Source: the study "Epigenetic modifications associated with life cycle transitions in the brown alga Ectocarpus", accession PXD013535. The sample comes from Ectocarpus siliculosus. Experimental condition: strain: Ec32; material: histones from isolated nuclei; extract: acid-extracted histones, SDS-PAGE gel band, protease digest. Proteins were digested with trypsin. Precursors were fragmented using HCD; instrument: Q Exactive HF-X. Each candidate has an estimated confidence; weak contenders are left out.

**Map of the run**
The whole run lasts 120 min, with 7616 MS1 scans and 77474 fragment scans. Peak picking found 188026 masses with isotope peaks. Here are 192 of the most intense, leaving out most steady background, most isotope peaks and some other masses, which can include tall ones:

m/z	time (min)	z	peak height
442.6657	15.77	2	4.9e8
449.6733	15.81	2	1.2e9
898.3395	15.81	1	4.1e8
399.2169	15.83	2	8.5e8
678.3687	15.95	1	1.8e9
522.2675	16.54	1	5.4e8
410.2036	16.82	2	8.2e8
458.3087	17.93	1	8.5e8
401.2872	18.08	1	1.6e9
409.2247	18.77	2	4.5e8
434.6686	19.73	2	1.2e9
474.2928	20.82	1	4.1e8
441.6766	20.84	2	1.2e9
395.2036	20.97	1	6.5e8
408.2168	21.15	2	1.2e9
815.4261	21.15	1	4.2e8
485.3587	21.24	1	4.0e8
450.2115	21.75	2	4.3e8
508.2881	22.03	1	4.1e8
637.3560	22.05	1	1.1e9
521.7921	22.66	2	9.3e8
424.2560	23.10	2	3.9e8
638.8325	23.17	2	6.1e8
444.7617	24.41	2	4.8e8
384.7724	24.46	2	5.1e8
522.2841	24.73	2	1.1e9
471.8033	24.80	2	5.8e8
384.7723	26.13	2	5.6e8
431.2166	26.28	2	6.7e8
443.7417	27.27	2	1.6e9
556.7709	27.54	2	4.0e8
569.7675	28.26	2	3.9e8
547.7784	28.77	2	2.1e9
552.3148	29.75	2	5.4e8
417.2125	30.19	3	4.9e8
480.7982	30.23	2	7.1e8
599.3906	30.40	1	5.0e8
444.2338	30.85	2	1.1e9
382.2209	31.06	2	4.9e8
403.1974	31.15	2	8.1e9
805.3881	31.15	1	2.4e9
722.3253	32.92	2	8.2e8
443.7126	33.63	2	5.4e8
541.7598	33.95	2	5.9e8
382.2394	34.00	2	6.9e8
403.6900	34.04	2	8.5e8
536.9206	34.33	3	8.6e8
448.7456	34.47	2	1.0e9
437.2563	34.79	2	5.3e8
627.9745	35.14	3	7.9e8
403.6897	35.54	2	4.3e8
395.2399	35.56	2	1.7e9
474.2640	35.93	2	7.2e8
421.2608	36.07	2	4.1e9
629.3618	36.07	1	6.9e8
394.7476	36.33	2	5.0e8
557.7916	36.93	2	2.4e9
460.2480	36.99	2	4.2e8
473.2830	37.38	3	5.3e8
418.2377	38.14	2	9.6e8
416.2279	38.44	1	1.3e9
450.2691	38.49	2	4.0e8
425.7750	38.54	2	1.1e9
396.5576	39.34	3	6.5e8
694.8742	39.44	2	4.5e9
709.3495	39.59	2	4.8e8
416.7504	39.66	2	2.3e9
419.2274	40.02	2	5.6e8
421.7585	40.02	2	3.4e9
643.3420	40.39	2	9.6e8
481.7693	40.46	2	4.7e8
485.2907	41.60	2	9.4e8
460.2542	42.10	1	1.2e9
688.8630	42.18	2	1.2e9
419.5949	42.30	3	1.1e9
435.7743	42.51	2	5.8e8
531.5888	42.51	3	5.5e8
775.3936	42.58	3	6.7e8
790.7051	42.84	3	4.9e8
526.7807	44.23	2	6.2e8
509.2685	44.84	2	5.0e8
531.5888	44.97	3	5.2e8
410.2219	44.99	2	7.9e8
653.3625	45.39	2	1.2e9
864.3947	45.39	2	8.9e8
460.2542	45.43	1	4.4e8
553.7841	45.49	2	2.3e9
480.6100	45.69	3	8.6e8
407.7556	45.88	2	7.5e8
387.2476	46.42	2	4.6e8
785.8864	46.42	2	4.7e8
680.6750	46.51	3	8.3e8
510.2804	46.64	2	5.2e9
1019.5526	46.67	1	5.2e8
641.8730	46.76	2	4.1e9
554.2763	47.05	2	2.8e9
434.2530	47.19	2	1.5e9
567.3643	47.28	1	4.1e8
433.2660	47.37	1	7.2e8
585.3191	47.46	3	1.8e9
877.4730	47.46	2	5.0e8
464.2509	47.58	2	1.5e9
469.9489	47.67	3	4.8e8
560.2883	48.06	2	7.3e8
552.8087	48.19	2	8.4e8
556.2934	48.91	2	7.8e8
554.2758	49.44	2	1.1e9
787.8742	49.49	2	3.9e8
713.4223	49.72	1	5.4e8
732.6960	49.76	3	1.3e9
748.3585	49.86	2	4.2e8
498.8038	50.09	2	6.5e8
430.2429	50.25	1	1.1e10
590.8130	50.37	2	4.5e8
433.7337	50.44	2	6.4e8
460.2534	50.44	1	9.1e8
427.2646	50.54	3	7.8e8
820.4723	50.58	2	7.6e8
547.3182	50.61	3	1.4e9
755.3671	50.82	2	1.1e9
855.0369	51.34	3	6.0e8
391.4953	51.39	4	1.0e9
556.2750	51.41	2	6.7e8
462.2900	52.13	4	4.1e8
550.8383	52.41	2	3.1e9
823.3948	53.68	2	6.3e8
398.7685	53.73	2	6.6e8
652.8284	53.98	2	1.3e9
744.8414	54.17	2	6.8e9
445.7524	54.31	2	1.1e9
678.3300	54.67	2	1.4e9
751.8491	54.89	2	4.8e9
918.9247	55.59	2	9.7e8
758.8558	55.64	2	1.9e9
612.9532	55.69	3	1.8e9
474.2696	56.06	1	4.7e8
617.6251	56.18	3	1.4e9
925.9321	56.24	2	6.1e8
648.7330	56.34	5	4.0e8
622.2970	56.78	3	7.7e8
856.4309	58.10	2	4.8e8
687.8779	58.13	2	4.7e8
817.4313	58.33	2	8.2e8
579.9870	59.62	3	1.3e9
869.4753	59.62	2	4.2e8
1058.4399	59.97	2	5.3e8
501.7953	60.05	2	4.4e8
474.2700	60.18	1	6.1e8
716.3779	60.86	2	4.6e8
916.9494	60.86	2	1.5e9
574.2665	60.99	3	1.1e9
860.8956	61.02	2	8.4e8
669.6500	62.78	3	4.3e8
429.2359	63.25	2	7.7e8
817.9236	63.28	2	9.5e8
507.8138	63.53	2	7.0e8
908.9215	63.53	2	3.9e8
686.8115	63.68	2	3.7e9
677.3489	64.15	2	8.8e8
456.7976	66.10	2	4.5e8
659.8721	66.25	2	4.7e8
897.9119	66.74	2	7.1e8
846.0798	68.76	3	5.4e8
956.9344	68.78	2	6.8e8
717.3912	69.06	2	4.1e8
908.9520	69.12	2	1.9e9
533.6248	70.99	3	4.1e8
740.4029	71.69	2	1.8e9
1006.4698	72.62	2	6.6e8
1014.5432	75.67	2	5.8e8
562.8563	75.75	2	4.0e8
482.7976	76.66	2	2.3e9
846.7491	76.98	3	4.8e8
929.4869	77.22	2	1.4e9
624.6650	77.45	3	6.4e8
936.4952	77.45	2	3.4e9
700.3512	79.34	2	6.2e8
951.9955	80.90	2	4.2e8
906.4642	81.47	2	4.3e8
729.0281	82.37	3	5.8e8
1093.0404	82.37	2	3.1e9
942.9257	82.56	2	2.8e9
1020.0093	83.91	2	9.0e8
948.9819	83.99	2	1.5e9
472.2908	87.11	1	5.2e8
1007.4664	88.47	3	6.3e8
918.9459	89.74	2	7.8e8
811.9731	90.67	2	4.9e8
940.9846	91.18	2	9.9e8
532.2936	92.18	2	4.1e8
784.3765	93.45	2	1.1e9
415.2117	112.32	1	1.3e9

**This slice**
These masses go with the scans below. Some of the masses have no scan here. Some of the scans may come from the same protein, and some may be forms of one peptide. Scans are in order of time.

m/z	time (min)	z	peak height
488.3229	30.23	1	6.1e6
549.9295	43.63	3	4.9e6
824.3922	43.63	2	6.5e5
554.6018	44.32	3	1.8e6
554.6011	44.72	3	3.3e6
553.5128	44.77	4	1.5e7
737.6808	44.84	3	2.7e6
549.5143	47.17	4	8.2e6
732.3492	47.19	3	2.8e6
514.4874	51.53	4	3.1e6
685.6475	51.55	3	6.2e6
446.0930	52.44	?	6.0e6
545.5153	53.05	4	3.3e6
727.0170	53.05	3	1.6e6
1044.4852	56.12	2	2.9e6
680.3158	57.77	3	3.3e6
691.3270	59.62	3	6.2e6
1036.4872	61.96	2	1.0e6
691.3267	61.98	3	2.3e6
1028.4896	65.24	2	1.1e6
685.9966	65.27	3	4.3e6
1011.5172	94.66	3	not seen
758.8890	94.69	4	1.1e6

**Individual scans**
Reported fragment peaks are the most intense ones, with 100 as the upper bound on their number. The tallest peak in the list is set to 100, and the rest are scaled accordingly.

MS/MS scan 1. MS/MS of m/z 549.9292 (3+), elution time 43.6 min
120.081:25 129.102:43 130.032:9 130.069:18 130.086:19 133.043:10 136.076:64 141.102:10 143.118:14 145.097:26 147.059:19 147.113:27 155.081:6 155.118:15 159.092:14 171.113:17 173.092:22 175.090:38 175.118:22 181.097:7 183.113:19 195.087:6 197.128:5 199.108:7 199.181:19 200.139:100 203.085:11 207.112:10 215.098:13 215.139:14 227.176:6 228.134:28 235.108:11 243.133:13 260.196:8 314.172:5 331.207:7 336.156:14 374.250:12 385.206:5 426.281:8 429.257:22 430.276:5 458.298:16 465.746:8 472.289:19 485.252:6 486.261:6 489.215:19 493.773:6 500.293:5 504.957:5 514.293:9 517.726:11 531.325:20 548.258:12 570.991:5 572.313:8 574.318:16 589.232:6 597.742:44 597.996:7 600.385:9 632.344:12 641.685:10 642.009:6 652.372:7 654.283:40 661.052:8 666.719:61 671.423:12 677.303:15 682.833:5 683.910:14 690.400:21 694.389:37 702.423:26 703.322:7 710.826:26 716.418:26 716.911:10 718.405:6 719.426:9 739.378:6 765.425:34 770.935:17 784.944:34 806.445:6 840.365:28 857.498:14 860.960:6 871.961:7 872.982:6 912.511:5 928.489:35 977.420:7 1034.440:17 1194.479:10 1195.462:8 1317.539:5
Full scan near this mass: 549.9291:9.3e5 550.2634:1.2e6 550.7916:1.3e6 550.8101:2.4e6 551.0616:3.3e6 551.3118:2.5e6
Possible sequences:
#1 NIILC[Carbamidomethyl]GHYEC[Carbamidomethyl]GGVR | 99%
Interpreted peaks:
Imm-C(cam): 133.043
Imm-Y: 136.076
y1: 175.118
a2: 200.139
b2: 228.134
y3: 331.207
y8 2+: 489.215
y9 2+: 517.726
y5: 548.258
y10-NH3 2+: 589.232
y10 2+: 597.742
y11 2+: 654.283
y6: 677.303
y12 2+: 710.826
y7: 840.365
y8: 977.420
y9: 1034.440
y10: 1194.479
Probably mixed in: TAYAYTVVGR (2+), giving b2 173.092, b3 336.156, y4 430.276, y5 531.325, y6 694.389, y7 765.425, y8 928.489

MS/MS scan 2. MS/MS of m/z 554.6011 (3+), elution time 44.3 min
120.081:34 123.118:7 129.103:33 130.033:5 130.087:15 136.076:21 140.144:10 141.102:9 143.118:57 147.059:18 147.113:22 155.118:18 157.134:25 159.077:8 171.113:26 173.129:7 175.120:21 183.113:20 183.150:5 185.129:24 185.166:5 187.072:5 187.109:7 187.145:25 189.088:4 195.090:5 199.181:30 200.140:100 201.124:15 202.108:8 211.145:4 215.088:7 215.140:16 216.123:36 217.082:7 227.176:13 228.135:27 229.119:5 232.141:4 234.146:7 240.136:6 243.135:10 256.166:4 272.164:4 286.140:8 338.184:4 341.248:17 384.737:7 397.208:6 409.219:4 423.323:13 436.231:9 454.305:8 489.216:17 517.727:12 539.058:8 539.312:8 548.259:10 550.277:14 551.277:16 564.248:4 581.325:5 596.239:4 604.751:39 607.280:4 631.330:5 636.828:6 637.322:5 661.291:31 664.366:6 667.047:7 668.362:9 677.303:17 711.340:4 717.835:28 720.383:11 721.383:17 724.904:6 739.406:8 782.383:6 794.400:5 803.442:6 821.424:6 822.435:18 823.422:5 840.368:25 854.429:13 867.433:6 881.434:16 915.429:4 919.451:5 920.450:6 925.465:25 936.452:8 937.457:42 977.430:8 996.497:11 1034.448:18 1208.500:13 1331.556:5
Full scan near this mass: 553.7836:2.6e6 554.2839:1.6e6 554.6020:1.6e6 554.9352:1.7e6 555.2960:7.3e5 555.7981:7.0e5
Relative to scan 1, the neutral mass is about 14.02 Da heavier. Shared peaks include scan 1's y1, y5, y6, y7, y8, y8 2+, y9 and y9 2+. Shifted by that mass, divided by the ion's charge: that scan's y10 to 1208.500, y10 2+ to 604.751, y11 2+ to 661.291, y12 2+ to 717.835.
Possible sequences:
#1 NIILC[Propionamide]GHYEC[Carbamidomethyl]GGVR | 90%
Interpreted peaks:
Imm-Y: 136.076
y1: 175.120
a2: 200.140
b2: 228.135
b4: 454.305
y8 2+: 489.216
y9 2+: 517.727
y5: 548.259
y10-NH3 2+: 596.239
y10 2+: 604.751
y11 2+: 661.291
y6: 677.303
y12 2+: 717.835
b7: 822.435
y7: 840.368
y8: 977.430
y9: 1034.448
y10: 1208.500

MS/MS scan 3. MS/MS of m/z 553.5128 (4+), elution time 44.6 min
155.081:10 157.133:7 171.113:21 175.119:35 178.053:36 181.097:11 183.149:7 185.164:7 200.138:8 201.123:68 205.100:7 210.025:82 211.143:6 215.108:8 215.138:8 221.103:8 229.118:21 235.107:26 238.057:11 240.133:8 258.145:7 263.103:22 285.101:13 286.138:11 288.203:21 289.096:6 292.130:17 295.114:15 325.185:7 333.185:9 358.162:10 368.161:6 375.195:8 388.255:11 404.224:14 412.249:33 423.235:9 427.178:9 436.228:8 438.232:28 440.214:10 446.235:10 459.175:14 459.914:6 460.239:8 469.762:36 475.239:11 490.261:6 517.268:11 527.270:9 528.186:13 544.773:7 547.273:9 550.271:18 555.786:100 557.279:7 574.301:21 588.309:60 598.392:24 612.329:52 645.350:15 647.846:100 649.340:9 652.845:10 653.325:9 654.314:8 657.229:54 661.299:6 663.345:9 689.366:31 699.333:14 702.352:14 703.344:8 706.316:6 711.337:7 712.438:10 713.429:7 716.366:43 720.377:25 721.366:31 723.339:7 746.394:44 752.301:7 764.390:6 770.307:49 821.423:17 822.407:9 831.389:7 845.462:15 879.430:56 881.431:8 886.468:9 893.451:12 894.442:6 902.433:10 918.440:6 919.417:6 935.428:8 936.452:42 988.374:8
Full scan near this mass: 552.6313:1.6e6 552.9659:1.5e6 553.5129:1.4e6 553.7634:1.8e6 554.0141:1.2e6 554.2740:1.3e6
Possible sequences:
#1 M[Oxidation]HQDELM[Oxidation]ALGDDELIHRR | 99%
Interpreted peaks:
y1: 175.119
b2-CH4SO: 221.103
b2: 285.101
internal LGD: 286.138
internal DEL: 358.162
y6 2+: 412.249
b7 2+: 459.175
y7 2+: 469.762
y8 2+: 527.270
b4: 528.186
y9-NH3 2+: 547.273
y9 2+: 555.786
y10 2+: 612.329
y11 2+: 647.846
b5: 657.229
y12-CH4SO 2+: 689.366
b6-CH4SO: 706.316
y12 2+: 721.366
b6-H2O: 752.301
b6: 770.307
b8: 988.374

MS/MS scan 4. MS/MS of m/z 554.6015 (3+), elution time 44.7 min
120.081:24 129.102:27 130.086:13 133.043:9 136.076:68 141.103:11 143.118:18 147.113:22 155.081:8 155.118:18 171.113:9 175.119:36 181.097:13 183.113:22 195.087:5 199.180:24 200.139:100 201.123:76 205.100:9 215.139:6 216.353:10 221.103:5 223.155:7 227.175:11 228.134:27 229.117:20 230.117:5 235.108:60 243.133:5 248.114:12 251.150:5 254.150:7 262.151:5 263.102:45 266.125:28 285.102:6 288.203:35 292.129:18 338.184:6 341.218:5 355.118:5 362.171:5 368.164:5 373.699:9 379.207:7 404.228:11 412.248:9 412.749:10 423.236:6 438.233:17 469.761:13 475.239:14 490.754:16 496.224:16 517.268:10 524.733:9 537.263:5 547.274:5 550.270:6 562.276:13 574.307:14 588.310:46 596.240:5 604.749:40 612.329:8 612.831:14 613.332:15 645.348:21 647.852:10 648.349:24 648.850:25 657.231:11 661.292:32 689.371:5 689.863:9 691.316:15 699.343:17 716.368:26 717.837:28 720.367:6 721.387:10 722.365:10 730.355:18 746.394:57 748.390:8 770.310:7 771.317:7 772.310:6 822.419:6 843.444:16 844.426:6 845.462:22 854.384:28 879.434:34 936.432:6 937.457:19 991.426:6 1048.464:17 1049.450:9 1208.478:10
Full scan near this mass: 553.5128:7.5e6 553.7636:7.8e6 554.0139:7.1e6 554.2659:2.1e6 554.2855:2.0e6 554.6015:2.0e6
Same precursor as scan 2 and at about the same time. A modification may sit on another residue here, which would move the fragments between the two sites. The peaks in common include scan 2's b2, y1, y10 2+, y11 2+ and y12 2+.
Possible sequences:
#1 NIILC[Carbamidomethyl]GHYEC[Propionamide]GGVR | 70%
Interpreted peaks:
Imm-C(cam): 133.043
Imm-Y: 136.076
y1: 175.119
a2: 200.139
b2: 228.134
b3: 341.218
internal C[Carbamidomethyl]GH: 355.118
y8 2+: 496.224
y9 2+: 524.733
y5: 562.276
y10-NH3 2+: 596.240
y10 2+: 604.749
y11 2+: 661.292
y6: 691.316
y12 2+: 717.837
y7: 854.384
y9: 1048.464

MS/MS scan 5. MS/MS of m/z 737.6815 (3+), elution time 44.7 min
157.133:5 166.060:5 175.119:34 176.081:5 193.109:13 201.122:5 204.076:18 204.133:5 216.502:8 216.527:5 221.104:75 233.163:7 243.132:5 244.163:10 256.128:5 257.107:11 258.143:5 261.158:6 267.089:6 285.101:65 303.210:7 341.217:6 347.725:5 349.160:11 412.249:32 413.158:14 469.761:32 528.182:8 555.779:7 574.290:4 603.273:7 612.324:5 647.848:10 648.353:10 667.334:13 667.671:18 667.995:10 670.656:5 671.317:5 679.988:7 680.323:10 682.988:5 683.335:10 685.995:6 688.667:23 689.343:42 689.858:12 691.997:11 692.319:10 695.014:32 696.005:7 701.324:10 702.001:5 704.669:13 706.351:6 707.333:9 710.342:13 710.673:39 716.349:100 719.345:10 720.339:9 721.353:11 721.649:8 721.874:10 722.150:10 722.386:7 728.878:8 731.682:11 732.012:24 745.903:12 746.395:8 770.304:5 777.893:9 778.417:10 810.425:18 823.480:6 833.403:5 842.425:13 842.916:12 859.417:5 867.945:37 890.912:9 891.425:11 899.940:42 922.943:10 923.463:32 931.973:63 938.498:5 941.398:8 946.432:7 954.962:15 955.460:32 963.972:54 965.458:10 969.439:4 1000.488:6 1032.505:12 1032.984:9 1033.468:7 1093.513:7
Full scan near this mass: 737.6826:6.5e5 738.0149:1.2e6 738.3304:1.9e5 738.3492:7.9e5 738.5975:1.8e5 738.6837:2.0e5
Same neutral mass as scan 3, in a different charge state and at about the same time. Shared peaks include scan 3's b6, y1, y6 2+, y7 2+, y9 2+, y10 2+, y11 2+ and y12 2+.
Possible sequences:
#1 M[Oxidation]HQDELM[Oxidation]ALGDDELIHRR | 99%
Interpreted peaks:
y1: 175.119
b2-CH4SO: 221.104
a2: 257.107
b2-H2O: 267.089
b2: 285.101
y5 2+: 347.725
b3-CH4SO: 349.160
y6 2+: 412.249
b3: 413.158
y7 2+: 469.761
b4: 528.182
y9 2+: 555.779
y10 2+: 612.324
y11 2+: 647.848
y11 2+ M+1: 648.353
y17 3+: 688.667
prec-CH4SO 3+: 716.349
y12 2+: 721.353
prec-H2O 3+: 731.682
prec-NH3 3+: 732.012
y13-CH4SO 2+: 745.903
b6: 770.304
y13 2+: 777.893
y14-CH4SO 2+: 810.425
y6: 823.480
y14 2+: 842.425
y15-NH3 2+: 891.425
y15 2+: 899.940
y16-CH4SO 2+: 931.973
y16-H2O 2+: 954.962
y16-NH3 2+: 955.460
y16 2+: 963.972
y17 2+: 1032.505

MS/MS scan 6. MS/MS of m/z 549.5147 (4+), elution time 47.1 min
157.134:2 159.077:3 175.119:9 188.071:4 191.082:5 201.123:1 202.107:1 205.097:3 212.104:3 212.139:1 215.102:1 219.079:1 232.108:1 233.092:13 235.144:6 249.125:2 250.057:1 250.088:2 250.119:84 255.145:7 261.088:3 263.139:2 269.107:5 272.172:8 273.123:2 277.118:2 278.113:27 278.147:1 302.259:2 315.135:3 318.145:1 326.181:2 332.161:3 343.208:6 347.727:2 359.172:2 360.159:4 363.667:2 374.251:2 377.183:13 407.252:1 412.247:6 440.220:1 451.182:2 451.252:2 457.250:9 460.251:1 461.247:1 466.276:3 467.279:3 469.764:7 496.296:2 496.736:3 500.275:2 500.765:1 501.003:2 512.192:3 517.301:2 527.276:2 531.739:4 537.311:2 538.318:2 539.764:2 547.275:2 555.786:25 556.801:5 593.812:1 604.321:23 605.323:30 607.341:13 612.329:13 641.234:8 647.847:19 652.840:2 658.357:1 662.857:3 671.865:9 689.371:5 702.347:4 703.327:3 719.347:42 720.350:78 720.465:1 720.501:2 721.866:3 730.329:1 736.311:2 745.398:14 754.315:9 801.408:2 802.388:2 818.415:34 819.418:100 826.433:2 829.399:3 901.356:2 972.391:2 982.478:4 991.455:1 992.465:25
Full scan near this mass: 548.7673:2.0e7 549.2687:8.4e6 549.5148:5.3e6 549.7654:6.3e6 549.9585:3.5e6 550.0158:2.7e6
Relative to scan 3, the neutral mass is about 15.99 Da lighter. Shared peaks include that scan's y1, y6 2+, y7 2+, y8 2+, y9 2+, y10 2+ and y11 2+. Moved by the same mass, divided by the ion's charge: that scan's b2 to 269.107, b4 to 512.192, b5 to 641.234, b6 to 754.315, b7 2+ to 451.182.
Possible sequences:
#1 MHQDELM[Oxidation]ALGDDELIHRR | 99%
Interpreted peaks:
y1: 175.119
b2: 269.107
y5 2+: 347.727
y6 2+: 412.247
b7 2+: 451.182
y3-NH3: 451.252
y7-NH3 2+: 461.247
y7 2+: 469.764
b4: 512.192
y8 2+: 527.276
y9-NH3 2+: 547.275
y9 2+: 555.786
y10 2+: 612.329
b5: 641.234
y11 2+: 647.847
b6-H2O: 736.311
b6: 754.315
b7: 901.356
b8: 972.391
Probably mixed in: NYVDFNAPR (2+), giving y2 272.172, b2 278.113, y3 343.208, b3 377.183, y4 457.250, y5 604.321, y6 719.347, y7 818.415

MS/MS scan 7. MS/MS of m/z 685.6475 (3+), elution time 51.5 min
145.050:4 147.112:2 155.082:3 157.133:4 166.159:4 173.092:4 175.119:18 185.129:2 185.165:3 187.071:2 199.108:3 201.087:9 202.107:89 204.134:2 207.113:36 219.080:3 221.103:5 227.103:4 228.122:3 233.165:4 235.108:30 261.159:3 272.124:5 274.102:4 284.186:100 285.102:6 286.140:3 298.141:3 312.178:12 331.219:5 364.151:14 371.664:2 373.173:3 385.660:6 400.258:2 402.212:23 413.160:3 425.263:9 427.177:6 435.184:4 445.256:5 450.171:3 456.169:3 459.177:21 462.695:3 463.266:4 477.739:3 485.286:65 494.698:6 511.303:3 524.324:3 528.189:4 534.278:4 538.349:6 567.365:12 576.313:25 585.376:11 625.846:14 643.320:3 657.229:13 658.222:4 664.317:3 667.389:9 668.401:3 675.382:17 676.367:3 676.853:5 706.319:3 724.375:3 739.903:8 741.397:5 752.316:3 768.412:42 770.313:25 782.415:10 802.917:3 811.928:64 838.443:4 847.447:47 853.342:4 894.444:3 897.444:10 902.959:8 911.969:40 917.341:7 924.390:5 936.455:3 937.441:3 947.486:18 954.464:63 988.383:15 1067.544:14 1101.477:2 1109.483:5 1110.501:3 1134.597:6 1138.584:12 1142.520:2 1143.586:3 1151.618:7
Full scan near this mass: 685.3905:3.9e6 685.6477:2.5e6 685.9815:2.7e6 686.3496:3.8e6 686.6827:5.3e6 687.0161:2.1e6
Compared with scan 3, the neutral mass is about 156.10 Da lighter. The peaks in common include that scan's b2, b4, b5, b6, b7 2+, b8 and y1. Shifted by that mass, divided by the ion's charge: scan 3's y9 2+ to 477.739 (y8 2+ here), y10 2+ to 534.278 (y9 2+ here), y12 2+ to 643.320 (y11 2+ here).
Possible sequences:
#1 M[Oxidation]HQDELM[Oxidation]ALGDDELIHR | 99%
Interpreted peaks:
y1: 175.119
b2-CH4SO: 221.103
y4-NH3 2+: 261.159
b2: 285.102
internal LGD: 286.140
y2: 312.178
b6 2+: 385.660
b3: 413.160
y3: 425.263
b7-H2O 2+: 450.171
b7 2+: 459.177
y8 2+: 477.739
b8 2+: 494.698
b4: 528.189
y9 2+: 534.278
y4: 538.349
y11 2+: 643.320
b5: 657.229
prec-CH4SO 3+: 664.317
y5: 667.389
b6-CH4SO: 706.319
b6: 770.313
y6: 782.415
y7: 897.444
b7: 917.341
b8-CH4SO: 924.390
y8-H2O: 936.455
y8-NH3: 937.441
y8: 954.464
b8: 988.383
y9: 1067.544
b9: 1101.477
y10: 1138.584

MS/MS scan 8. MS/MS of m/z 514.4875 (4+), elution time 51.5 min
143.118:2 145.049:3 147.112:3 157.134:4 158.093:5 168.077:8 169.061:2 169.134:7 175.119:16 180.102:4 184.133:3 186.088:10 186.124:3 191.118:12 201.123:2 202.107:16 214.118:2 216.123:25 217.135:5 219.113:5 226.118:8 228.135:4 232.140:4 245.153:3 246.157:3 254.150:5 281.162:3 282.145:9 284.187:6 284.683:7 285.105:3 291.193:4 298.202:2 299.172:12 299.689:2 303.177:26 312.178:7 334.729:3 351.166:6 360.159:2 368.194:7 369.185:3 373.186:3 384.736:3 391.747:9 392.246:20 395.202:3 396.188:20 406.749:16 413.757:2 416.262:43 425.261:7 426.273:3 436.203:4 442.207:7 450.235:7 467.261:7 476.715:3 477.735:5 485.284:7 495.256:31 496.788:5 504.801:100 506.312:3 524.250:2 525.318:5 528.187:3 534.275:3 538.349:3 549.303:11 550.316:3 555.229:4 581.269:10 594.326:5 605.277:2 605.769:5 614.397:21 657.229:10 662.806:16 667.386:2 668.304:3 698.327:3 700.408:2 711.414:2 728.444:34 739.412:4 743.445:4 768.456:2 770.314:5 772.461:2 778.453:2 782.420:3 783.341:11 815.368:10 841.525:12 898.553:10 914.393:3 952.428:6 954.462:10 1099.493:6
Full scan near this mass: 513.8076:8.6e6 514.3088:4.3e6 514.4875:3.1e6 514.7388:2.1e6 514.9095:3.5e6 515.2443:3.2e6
The same neutral mass as scan 7, in a different charge state and at about the same time. The peaks in common include scan 7's y2, y3, y4, y5, y6, y8, y8 2+ and y9 2+.
Possible sequences:
#1 M[Oxidation]HQDELM[Oxidation]ALGDDELIHR | 90%
Interpreted peaks:
y1-NH3: 158.093
y1: 175.119
b2: 285.105
y2: 312.178
y3: 425.261
y8 2+: 477.735
b4: 528.187
y9 2+: 534.275
y4: 538.349
b5: 657.229
y5: 667.386
b6: 770.314
y6: 782.420
y8: 954.462
Probably mixed in: FAPQFHSFGYEGR (3+), giving b2 219.113, y2 232.140, y4 524.250, y5 581.269, y7 815.368, y8 952.428, y9 1099.493

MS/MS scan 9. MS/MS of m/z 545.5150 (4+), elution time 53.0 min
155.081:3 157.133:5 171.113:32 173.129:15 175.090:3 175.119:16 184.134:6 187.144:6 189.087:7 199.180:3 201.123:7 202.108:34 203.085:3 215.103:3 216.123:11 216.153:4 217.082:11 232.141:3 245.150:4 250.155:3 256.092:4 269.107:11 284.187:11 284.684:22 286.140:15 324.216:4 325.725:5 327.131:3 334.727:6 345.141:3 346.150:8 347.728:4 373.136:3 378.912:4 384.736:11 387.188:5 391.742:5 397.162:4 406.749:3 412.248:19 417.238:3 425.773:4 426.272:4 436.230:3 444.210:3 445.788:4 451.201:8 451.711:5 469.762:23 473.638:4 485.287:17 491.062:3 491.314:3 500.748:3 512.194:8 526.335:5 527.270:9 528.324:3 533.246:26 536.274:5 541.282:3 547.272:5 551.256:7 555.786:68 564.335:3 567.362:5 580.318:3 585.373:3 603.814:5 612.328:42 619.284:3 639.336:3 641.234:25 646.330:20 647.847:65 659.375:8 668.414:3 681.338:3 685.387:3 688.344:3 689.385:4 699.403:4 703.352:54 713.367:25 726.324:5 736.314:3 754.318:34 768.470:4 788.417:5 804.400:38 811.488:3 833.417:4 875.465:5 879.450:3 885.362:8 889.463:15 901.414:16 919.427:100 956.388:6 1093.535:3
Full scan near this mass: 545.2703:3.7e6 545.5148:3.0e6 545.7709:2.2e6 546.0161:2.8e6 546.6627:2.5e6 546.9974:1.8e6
Against scan 6, this peptide measures about 16.00 Da lighter. Shared peaks include scan 6's y1, y5 2+, y6 2+, y7 2+, y8 2+, y9 2+, y10 2+ and y11 2+. Moved by the same mass: that scan's b7 to 885.362, b8 to 956.388.
Possible sequences:
#1 MHQDELMALGDDELIHRR | 99%
Interpreted peaks:
y1: 175.119
b2: 269.107
internal LGD: 286.140
y5 2+: 347.728
internal QDE: 373.136
b3: 397.162
y6 2+: 412.248
y7 2+: 469.762
b4: 512.194
y8 2+: 527.270
y9-NH3 2+: 547.272
y9 2+: 555.786
y4-NH3: 564.335
y10-NH3 2+: 603.814
y10 2+: 612.328
y11-NH3 2+: 639.336
b5: 641.234
y11 2+: 647.847
y12 2+: 713.367
a6: 726.324
b6-H2O: 736.314
b6: 754.318
b7: 885.362
b8: 956.388
y9-NH3: 1093.535

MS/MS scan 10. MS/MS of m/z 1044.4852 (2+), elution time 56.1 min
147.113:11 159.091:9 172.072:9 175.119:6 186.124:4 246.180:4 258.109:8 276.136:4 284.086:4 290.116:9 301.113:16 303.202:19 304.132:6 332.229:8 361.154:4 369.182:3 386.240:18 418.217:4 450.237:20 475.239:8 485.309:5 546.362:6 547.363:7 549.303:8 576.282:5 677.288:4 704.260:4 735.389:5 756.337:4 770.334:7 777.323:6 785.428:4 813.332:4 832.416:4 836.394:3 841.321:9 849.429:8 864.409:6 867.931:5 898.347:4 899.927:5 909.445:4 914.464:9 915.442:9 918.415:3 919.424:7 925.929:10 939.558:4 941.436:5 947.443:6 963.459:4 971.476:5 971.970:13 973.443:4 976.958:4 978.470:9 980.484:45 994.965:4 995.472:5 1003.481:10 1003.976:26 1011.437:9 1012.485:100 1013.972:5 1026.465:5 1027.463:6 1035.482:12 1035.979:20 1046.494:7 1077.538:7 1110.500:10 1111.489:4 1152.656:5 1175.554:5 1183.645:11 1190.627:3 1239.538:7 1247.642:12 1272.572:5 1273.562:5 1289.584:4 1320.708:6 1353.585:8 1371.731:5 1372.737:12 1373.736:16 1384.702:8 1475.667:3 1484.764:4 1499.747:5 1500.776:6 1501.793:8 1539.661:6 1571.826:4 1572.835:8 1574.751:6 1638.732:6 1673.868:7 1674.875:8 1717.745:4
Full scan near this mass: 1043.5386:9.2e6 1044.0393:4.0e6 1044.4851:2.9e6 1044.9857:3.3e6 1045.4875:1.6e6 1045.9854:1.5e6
Possible sequences:
#1 AAM[Oxidation]ANNDHGLVENWVM[Oxidation]GVK | 99%
Interpreted peaks:
y1: 147.113
Imm-W: 159.091
y2: 246.180
b3: 290.116
y3: 303.202
internal VM[Oxidation]G: 304.132
b4: 361.154
y4-CH4SO: 386.240
y4: 450.237
y5-CH4SO: 485.309
y5: 549.303
b13 2+: 677.288
b7: 704.260
y6: 735.389
b14 2+: 770.334
b8-CH4SO: 777.323
y7-CH4SO: 785.428
a8: 813.332
y15-CH4SO 2+: 832.416
b8: 841.321
y7: 849.429
y15 2+: 864.409
y16-CH4SO 2+: 867.931
b9: 898.347
y16 2+: 899.927
y17 2+: 973.443
y8: 978.470
b10: 1011.437
prec-CH4SO 2+: 1012.485
prec-H2O 2+: 1035.482
prec-NH3 2+: 1035.979
b11-CH4SO: 1046.494
y9: 1077.538
b11: 1110.500
y11-CH4SO: 1183.645
y10: 1190.627
b12: 1239.538
y11: 1247.642
b13-CH4SO: 1289.584
y12-CH4SO: 1320.708
b13: 1353.585
y12: 1384.702
b14-CH4SO: 1475.667
y13: 1499.747
b14: 1539.661
b15: 1638.732

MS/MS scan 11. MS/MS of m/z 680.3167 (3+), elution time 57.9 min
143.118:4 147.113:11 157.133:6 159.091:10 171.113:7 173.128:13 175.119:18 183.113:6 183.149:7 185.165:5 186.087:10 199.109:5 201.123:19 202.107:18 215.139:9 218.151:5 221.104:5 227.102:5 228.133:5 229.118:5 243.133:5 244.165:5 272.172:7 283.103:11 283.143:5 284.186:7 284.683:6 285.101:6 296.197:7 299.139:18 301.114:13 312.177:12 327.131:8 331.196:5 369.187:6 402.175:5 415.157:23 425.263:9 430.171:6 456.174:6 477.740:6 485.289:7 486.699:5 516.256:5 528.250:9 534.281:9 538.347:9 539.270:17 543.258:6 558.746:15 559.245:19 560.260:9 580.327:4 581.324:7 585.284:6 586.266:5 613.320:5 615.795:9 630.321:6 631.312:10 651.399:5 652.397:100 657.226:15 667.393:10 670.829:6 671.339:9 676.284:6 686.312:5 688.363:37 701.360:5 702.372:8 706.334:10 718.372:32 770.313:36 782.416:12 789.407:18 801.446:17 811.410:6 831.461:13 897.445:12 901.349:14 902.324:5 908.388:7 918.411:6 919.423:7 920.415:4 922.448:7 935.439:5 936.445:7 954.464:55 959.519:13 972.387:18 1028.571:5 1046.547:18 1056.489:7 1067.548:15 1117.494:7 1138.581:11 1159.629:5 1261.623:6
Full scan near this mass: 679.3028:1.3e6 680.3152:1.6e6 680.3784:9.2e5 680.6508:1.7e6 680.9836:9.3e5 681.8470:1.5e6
Against scan 7, the neutral mass is about 15.99 Da lighter. Recurring here: that scan's y5, y6, y7, y8, y8 2+, y9, y9 2+ and y10. Shifted by that mass, divided by the ion's charge: that scan's b7 to 901.349, b8 to 972.387, b8 2+ to 486.699.
Possible sequences:
#1 M[Oxidation]HQDELMALGDDELIHR | 99%
Interpreted peaks:
y1: 175.119
b2-CH4SO: 221.104
b2: 285.101
y2: 312.177
y3: 425.263
y8 2+: 477.740
b8 2+: 486.699
y9 2+: 534.281
y4: 538.347
b5: 657.226
y5: 667.393
b6: 770.313
y6: 782.416
y7: 897.445
b7: 901.349
b8-CH4SO: 908.388
y8-H2O: 936.445
y8: 954.464
b8: 972.387
y9: 1067.548
y10: 1138.581
Probably mixed in: GAGFNIIPSGTGAAK (2+), giving y1 147.113, b3 186.087, y2 218.151, y8 688.363, y9 801.446, y11 1028.571

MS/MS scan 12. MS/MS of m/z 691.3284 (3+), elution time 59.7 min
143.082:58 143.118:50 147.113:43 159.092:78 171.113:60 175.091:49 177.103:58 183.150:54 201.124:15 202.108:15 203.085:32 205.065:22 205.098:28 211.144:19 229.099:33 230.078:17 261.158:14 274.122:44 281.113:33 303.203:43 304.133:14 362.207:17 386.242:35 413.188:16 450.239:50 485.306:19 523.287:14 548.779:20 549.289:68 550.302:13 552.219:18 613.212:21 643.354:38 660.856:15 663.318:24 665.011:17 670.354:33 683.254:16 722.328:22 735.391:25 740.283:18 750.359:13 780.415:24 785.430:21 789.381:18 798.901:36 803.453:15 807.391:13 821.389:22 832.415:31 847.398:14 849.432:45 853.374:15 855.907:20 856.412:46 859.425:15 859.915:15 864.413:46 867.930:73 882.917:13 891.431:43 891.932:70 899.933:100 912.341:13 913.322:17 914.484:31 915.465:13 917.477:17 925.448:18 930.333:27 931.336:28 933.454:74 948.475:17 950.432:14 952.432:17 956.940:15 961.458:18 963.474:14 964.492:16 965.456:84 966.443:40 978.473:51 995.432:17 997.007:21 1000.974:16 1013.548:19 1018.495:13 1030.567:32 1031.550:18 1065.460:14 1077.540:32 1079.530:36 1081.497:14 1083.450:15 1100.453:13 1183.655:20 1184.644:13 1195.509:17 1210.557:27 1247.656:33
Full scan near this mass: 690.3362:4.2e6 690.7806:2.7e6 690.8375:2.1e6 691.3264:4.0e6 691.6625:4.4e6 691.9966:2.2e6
Relative to scan 10, the neutral mass is about 15.99 Da lighter. The peaks in common include that scan's y4, y6, y7, y8, y9, y11, y15 2+ and y16 2+. Shifted by that mass, divided by the ion's charge: scan 10's b3 to 274.122, b10 to 995.432, y17 2+ to 965.456.
Possible sequences:
#1 AAMANNDHGLVENWVM[Oxidation]GVK | 99%
Interpreted peaks:
b2: 143.082
y1: 147.113
Imm-W: 159.092
b3: 274.122
y3: 303.203
internal VM[Oxidation]G: 304.133
y4-CH4SO: 386.242
y4: 450.239
y5-CH4SO: 485.306
y6: 735.391
y7-CH4SO: 785.430
y14 2+: 807.391
y15-CH4SO 2+: 832.415
y7: 849.432
y15-NH3 2+: 855.907
y15 2+: 864.413
y16-CH4SO 2+: 867.930
y16-NH3 2+: 891.431
y16-NH3 2+ M+1: 891.932
y16 2+: 899.933
y17-CH4SO 2+: 933.454
y17-NH3 2+: 956.940
y8-NH3: 961.458
y17 2+: 965.456
y8: 978.473
b10: 995.432
y18 2+: 1000.974
y9-CH4SO: 1013.548
y9: 1077.540
y11-CH4SO: 1183.655
y11: 1247.656

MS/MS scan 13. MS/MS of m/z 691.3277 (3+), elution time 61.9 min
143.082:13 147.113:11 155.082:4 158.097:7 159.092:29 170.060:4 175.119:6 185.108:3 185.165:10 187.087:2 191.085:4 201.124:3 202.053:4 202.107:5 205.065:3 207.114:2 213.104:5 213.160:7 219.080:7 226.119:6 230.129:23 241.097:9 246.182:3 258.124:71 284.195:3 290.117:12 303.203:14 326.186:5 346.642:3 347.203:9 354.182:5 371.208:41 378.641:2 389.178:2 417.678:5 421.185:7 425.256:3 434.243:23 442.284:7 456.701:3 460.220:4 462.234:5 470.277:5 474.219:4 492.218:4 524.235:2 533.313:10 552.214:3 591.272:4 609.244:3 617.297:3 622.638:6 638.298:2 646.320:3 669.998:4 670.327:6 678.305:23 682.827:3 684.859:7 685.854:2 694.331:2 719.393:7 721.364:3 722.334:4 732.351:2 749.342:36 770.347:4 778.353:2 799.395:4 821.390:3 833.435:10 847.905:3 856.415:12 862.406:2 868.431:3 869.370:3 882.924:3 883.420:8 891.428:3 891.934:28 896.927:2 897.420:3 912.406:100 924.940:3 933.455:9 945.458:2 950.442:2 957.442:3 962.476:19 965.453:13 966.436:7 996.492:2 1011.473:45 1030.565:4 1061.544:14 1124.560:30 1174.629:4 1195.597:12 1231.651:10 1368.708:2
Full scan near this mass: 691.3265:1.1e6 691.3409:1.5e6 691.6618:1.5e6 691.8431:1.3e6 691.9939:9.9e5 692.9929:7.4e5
The same precursor as scan 12, but 2 min later. A modification may sit on another residue here, which would move the fragments between the two sites. Shared peaks include that scan's b2, y1, y3 and y17 2+.
Possible sequences:
#1 AAM[Oxidation]ANNDHGLVENWVMGVK | 99%
Interpreted peaks:
b2: 143.082
y1: 147.113
Imm-W: 159.092
b3-CH4SO: 226.119
y2: 246.182
b3: 290.117
y3: 303.203
y4: 434.243
internal WVMG: 474.219
y5: 533.313
prec-CH4SO 3+: 669.998
prec-CH4SO 3+ M+1: 670.327
y12 2+: 684.859
y6: 719.393
y14 2+: 799.395
y7: 833.435
y15-NH3 2+: 847.905
y15 2+: 856.415
y16-H2O 2+: 882.924
y16-NH3 2+: 883.420
y16 2+: 891.934
y17-CH4SO 2+: 933.455
y8-NH3: 945.458
y8: 962.476
y17 2+: 965.453
y9: 1061.544
y10: 1174.629
y11: 1231.651
y12: 1368.708
Probably mixed in: WALVYASEDATR (2+), giving y1 175.119, b2 258.124, y3 347.203, b3 371.208, y4 462.234, b4 470.277, y5 591.272, y6 678.305, y7 749.342, y8 912.406, y9 1011.473, y10 1124.560, y11 1195.597

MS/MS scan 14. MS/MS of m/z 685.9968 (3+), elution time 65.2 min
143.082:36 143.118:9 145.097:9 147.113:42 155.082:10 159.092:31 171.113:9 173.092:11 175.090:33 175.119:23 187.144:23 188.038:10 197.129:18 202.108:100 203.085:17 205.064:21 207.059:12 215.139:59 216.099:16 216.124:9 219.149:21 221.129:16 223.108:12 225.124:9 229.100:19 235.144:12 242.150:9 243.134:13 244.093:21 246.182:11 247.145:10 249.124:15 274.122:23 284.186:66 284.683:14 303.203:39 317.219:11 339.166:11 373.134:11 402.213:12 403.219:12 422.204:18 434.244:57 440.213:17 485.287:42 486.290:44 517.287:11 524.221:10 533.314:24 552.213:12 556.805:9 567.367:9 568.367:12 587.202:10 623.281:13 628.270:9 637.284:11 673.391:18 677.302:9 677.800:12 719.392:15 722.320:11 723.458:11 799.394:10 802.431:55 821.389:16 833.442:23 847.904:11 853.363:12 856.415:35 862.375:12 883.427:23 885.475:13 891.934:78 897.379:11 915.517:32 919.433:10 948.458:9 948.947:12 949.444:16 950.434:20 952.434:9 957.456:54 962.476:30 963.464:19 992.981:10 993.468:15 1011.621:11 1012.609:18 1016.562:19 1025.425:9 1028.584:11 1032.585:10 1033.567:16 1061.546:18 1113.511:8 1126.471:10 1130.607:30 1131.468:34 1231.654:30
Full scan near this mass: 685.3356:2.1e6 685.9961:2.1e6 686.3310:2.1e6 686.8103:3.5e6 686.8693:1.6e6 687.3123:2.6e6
Against scan 13, this peptide measures about 15.99 Da lighter. Shared peaks include that scan's y6, y7, y8, y9, y11, y14 2+, y15 2+ and y16 2+. Shifted by that mass, divided by the ion's charge: scan 13's b3 to 274.122, y17 2+ to 957.456.
Possible sequences:
#1 AAMANNDHGLVENWVMGVK | 99%
Interpreted peaks:
b2: 143.082
y1: 147.113
Imm-W: 159.092
y2: 246.182
b3: 274.122
y3: 303.203
y4: 434.244
y5: 533.314
y6: 719.392
y14 2+: 799.394
y7: 833.442
y15-NH3 2+: 847.904
y15 2+: 856.415
y16-NH3 2+: 883.427
y16 2+: 891.934
y17-H2O 2+: 948.458
y17-NH3 2+: 948.947
y17-NH3 2+ M+1: 949.444
y17 2+: 957.456
y8: 962.476
y18 2+: 992.981
y9: 1061.546
y11: 1231.654

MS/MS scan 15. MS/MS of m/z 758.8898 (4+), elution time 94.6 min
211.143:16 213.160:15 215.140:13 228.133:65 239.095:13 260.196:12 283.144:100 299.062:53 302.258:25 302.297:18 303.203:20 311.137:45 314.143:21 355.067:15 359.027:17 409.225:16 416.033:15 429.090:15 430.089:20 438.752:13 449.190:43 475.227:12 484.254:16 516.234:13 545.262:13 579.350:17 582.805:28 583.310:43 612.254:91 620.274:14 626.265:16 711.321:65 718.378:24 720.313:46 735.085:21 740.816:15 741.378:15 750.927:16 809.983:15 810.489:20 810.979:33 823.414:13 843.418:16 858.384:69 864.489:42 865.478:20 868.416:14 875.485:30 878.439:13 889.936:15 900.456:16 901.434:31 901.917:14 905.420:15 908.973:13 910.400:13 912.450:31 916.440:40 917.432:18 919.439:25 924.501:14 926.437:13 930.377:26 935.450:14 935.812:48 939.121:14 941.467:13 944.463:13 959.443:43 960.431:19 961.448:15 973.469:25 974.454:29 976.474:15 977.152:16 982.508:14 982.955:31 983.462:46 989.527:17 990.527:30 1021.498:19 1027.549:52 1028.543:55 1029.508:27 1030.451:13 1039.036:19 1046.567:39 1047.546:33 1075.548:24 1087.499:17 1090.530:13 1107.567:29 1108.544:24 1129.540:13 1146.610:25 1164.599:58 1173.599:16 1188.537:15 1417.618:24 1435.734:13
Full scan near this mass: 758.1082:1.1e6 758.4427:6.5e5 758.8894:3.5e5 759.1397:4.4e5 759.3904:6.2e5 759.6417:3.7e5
Possible sequences:
#1 NIANQFMHNDVSILASLHYAVDYLGVK | 90%
Interpreted peaks:
b2: 228.133
y3: 303.203
y5: 579.350
y10 2+: 582.805
y13 2+: 718.378
y8: 864.489
b16 2+: 878.439
y17 2+: 924.501
y25 3+: 935.812
y9: 1027.549
y9 M+1: 1028.543
y19 2+: 1039.036
y20 2+: 1107.567
y10-H2O: 1146.610
y10: 1164.599
y13: 1435.734

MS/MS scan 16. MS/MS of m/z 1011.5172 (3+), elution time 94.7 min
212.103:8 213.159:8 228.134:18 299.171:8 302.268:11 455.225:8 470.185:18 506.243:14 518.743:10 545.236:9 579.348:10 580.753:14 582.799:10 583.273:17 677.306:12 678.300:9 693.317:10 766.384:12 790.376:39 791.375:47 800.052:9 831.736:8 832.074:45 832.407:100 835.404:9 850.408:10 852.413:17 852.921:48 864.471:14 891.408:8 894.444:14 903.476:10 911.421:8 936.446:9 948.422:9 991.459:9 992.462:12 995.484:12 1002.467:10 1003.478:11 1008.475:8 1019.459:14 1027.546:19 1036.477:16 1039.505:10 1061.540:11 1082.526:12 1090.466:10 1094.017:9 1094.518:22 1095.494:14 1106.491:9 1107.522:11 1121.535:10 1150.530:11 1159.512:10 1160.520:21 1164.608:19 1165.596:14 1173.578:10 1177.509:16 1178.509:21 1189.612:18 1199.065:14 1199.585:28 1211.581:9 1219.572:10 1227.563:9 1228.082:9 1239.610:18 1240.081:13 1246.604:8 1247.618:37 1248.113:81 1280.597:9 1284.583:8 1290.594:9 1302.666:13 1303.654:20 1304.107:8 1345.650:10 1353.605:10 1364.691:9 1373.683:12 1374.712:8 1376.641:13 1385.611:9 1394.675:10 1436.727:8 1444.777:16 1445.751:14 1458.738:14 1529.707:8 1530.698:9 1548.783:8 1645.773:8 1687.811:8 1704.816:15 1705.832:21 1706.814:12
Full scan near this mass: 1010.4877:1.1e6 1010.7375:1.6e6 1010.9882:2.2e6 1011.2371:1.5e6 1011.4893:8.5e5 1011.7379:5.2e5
The same neutral mass as scan 15, in a different charge state and at about the same time. Recurring here: that scan's b2, y5, y8, y9, y10 and y10 2+.
Possible sequences:
#1 NIANQFMHNDVSILASLHYAVDYLGVK | 90%
Interpreted peaks:
b2: 228.134
b3: 299.171
y5: 579.348
y10 2+: 582.799
b12-H2O 2+: 677.306
b14-H2O 2+: 790.376
y8: 864.471
y9: 1027.546
y10: 1164.608
b11: 1284.583
b12-H2O: 1353.605
y25-NH3 2+: 1394.675

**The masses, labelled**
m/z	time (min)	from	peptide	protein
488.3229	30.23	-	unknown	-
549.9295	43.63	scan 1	NIILC[Carbamidomethyl]GHYEC[Carbamidomethyl]GGVR	carbonic anhydrase (D8LLJ1)
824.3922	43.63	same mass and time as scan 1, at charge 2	NIILC[Carbamidomethyl]GHYEC[Carbamidomethyl]GGVR	carbonic anhydrase (D8LLJ1)
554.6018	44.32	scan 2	NIILC[Propionamide]GHYEC[Carbamidomethyl]GGVR	carbonic anhydrase (D8LLJ1)
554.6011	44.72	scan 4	NIILC[Carbamidomethyl]GHYEC[Propionamide]GGVR (uncertain)	carbonic anhydrase (D8LLJ1), if the peptide is right
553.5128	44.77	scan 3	M[Oxidation]HQDELM[Oxidation]ALGDDELIHRR	carbonic anhydrase (D8LLJ1)
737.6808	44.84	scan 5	M[Oxidation]HQDELM[Oxidation]ALGDDELIHRR	carbonic anhydrase (D8LLJ1)
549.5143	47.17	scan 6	MHQDELM[Oxidation]ALGDDELIHRR	carbonic anhydrase (D8LLJ1)
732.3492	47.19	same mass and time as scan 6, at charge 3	MHQDELM[Oxidation]ALGDDELIHRR	carbonic anhydrase (D8LLJ1)
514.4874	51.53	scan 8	M[Oxidation]HQDELM[Oxidation]ALGDDELIHR	carbonic anhydrase (D8LLJ1)
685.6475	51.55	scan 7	M[Oxidation]HQDELM[Oxidation]ALGDDELIHR	carbonic anhydrase (D8LLJ1)
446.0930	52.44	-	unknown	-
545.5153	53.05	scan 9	MHQDELMALGDDELIHRR	carbonic anhydrase (D8LLJ1)
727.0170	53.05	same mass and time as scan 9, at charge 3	MHQDELMALGDDELIHRR	carbonic anhydrase (D8LLJ1)
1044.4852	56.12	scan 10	AAM[Oxidation]ANNDHGLVENWVM[Oxidation]GVK	carbonic anhydrase (D8LLJ1)
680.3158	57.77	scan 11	M[Oxidation]HQDELMALGDDELIHR	carbonic anhydrase (D8LLJ1)
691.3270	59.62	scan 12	AAMANNDHGLVENWVM[Oxidation]GVK	carbonic anhydrase (D8LLJ1)
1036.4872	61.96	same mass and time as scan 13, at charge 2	AAM[Oxidation]ANNDHGLVENWVMGVK	carbonic anhydrase (D8LLJ1)
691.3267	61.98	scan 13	AAM[Oxidation]ANNDHGLVENWVMGVK	carbonic anhydrase (D8LLJ1)
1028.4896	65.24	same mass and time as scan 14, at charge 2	AAMANNDHGLVENWVMGVK	carbonic anhydrase (D8LLJ1)
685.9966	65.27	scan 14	AAMANNDHGLVENWVMGVK	carbonic anhydrase (D8LLJ1)
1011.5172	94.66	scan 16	NIANQFMHNDVSILASLHYAVDYLGVK	carbonic anhydrase (D8LLJ1)
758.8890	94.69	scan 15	NIANQFMHNDVSILASLHYAVDYLGVK	carbonic anhydrase (D8LLJ1)

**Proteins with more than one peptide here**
- Scans 1, 2, 3, 5, 6, 7, 8, 9, 10, 11, 12, 13, 14, 15 and 16: 5 peptides of carbonic anhydrase (Esi_0368_0022, D8LLJ1). These scans cover residues 239-298 and 303-320 of its 393 residues. Scan 4 may belong here too.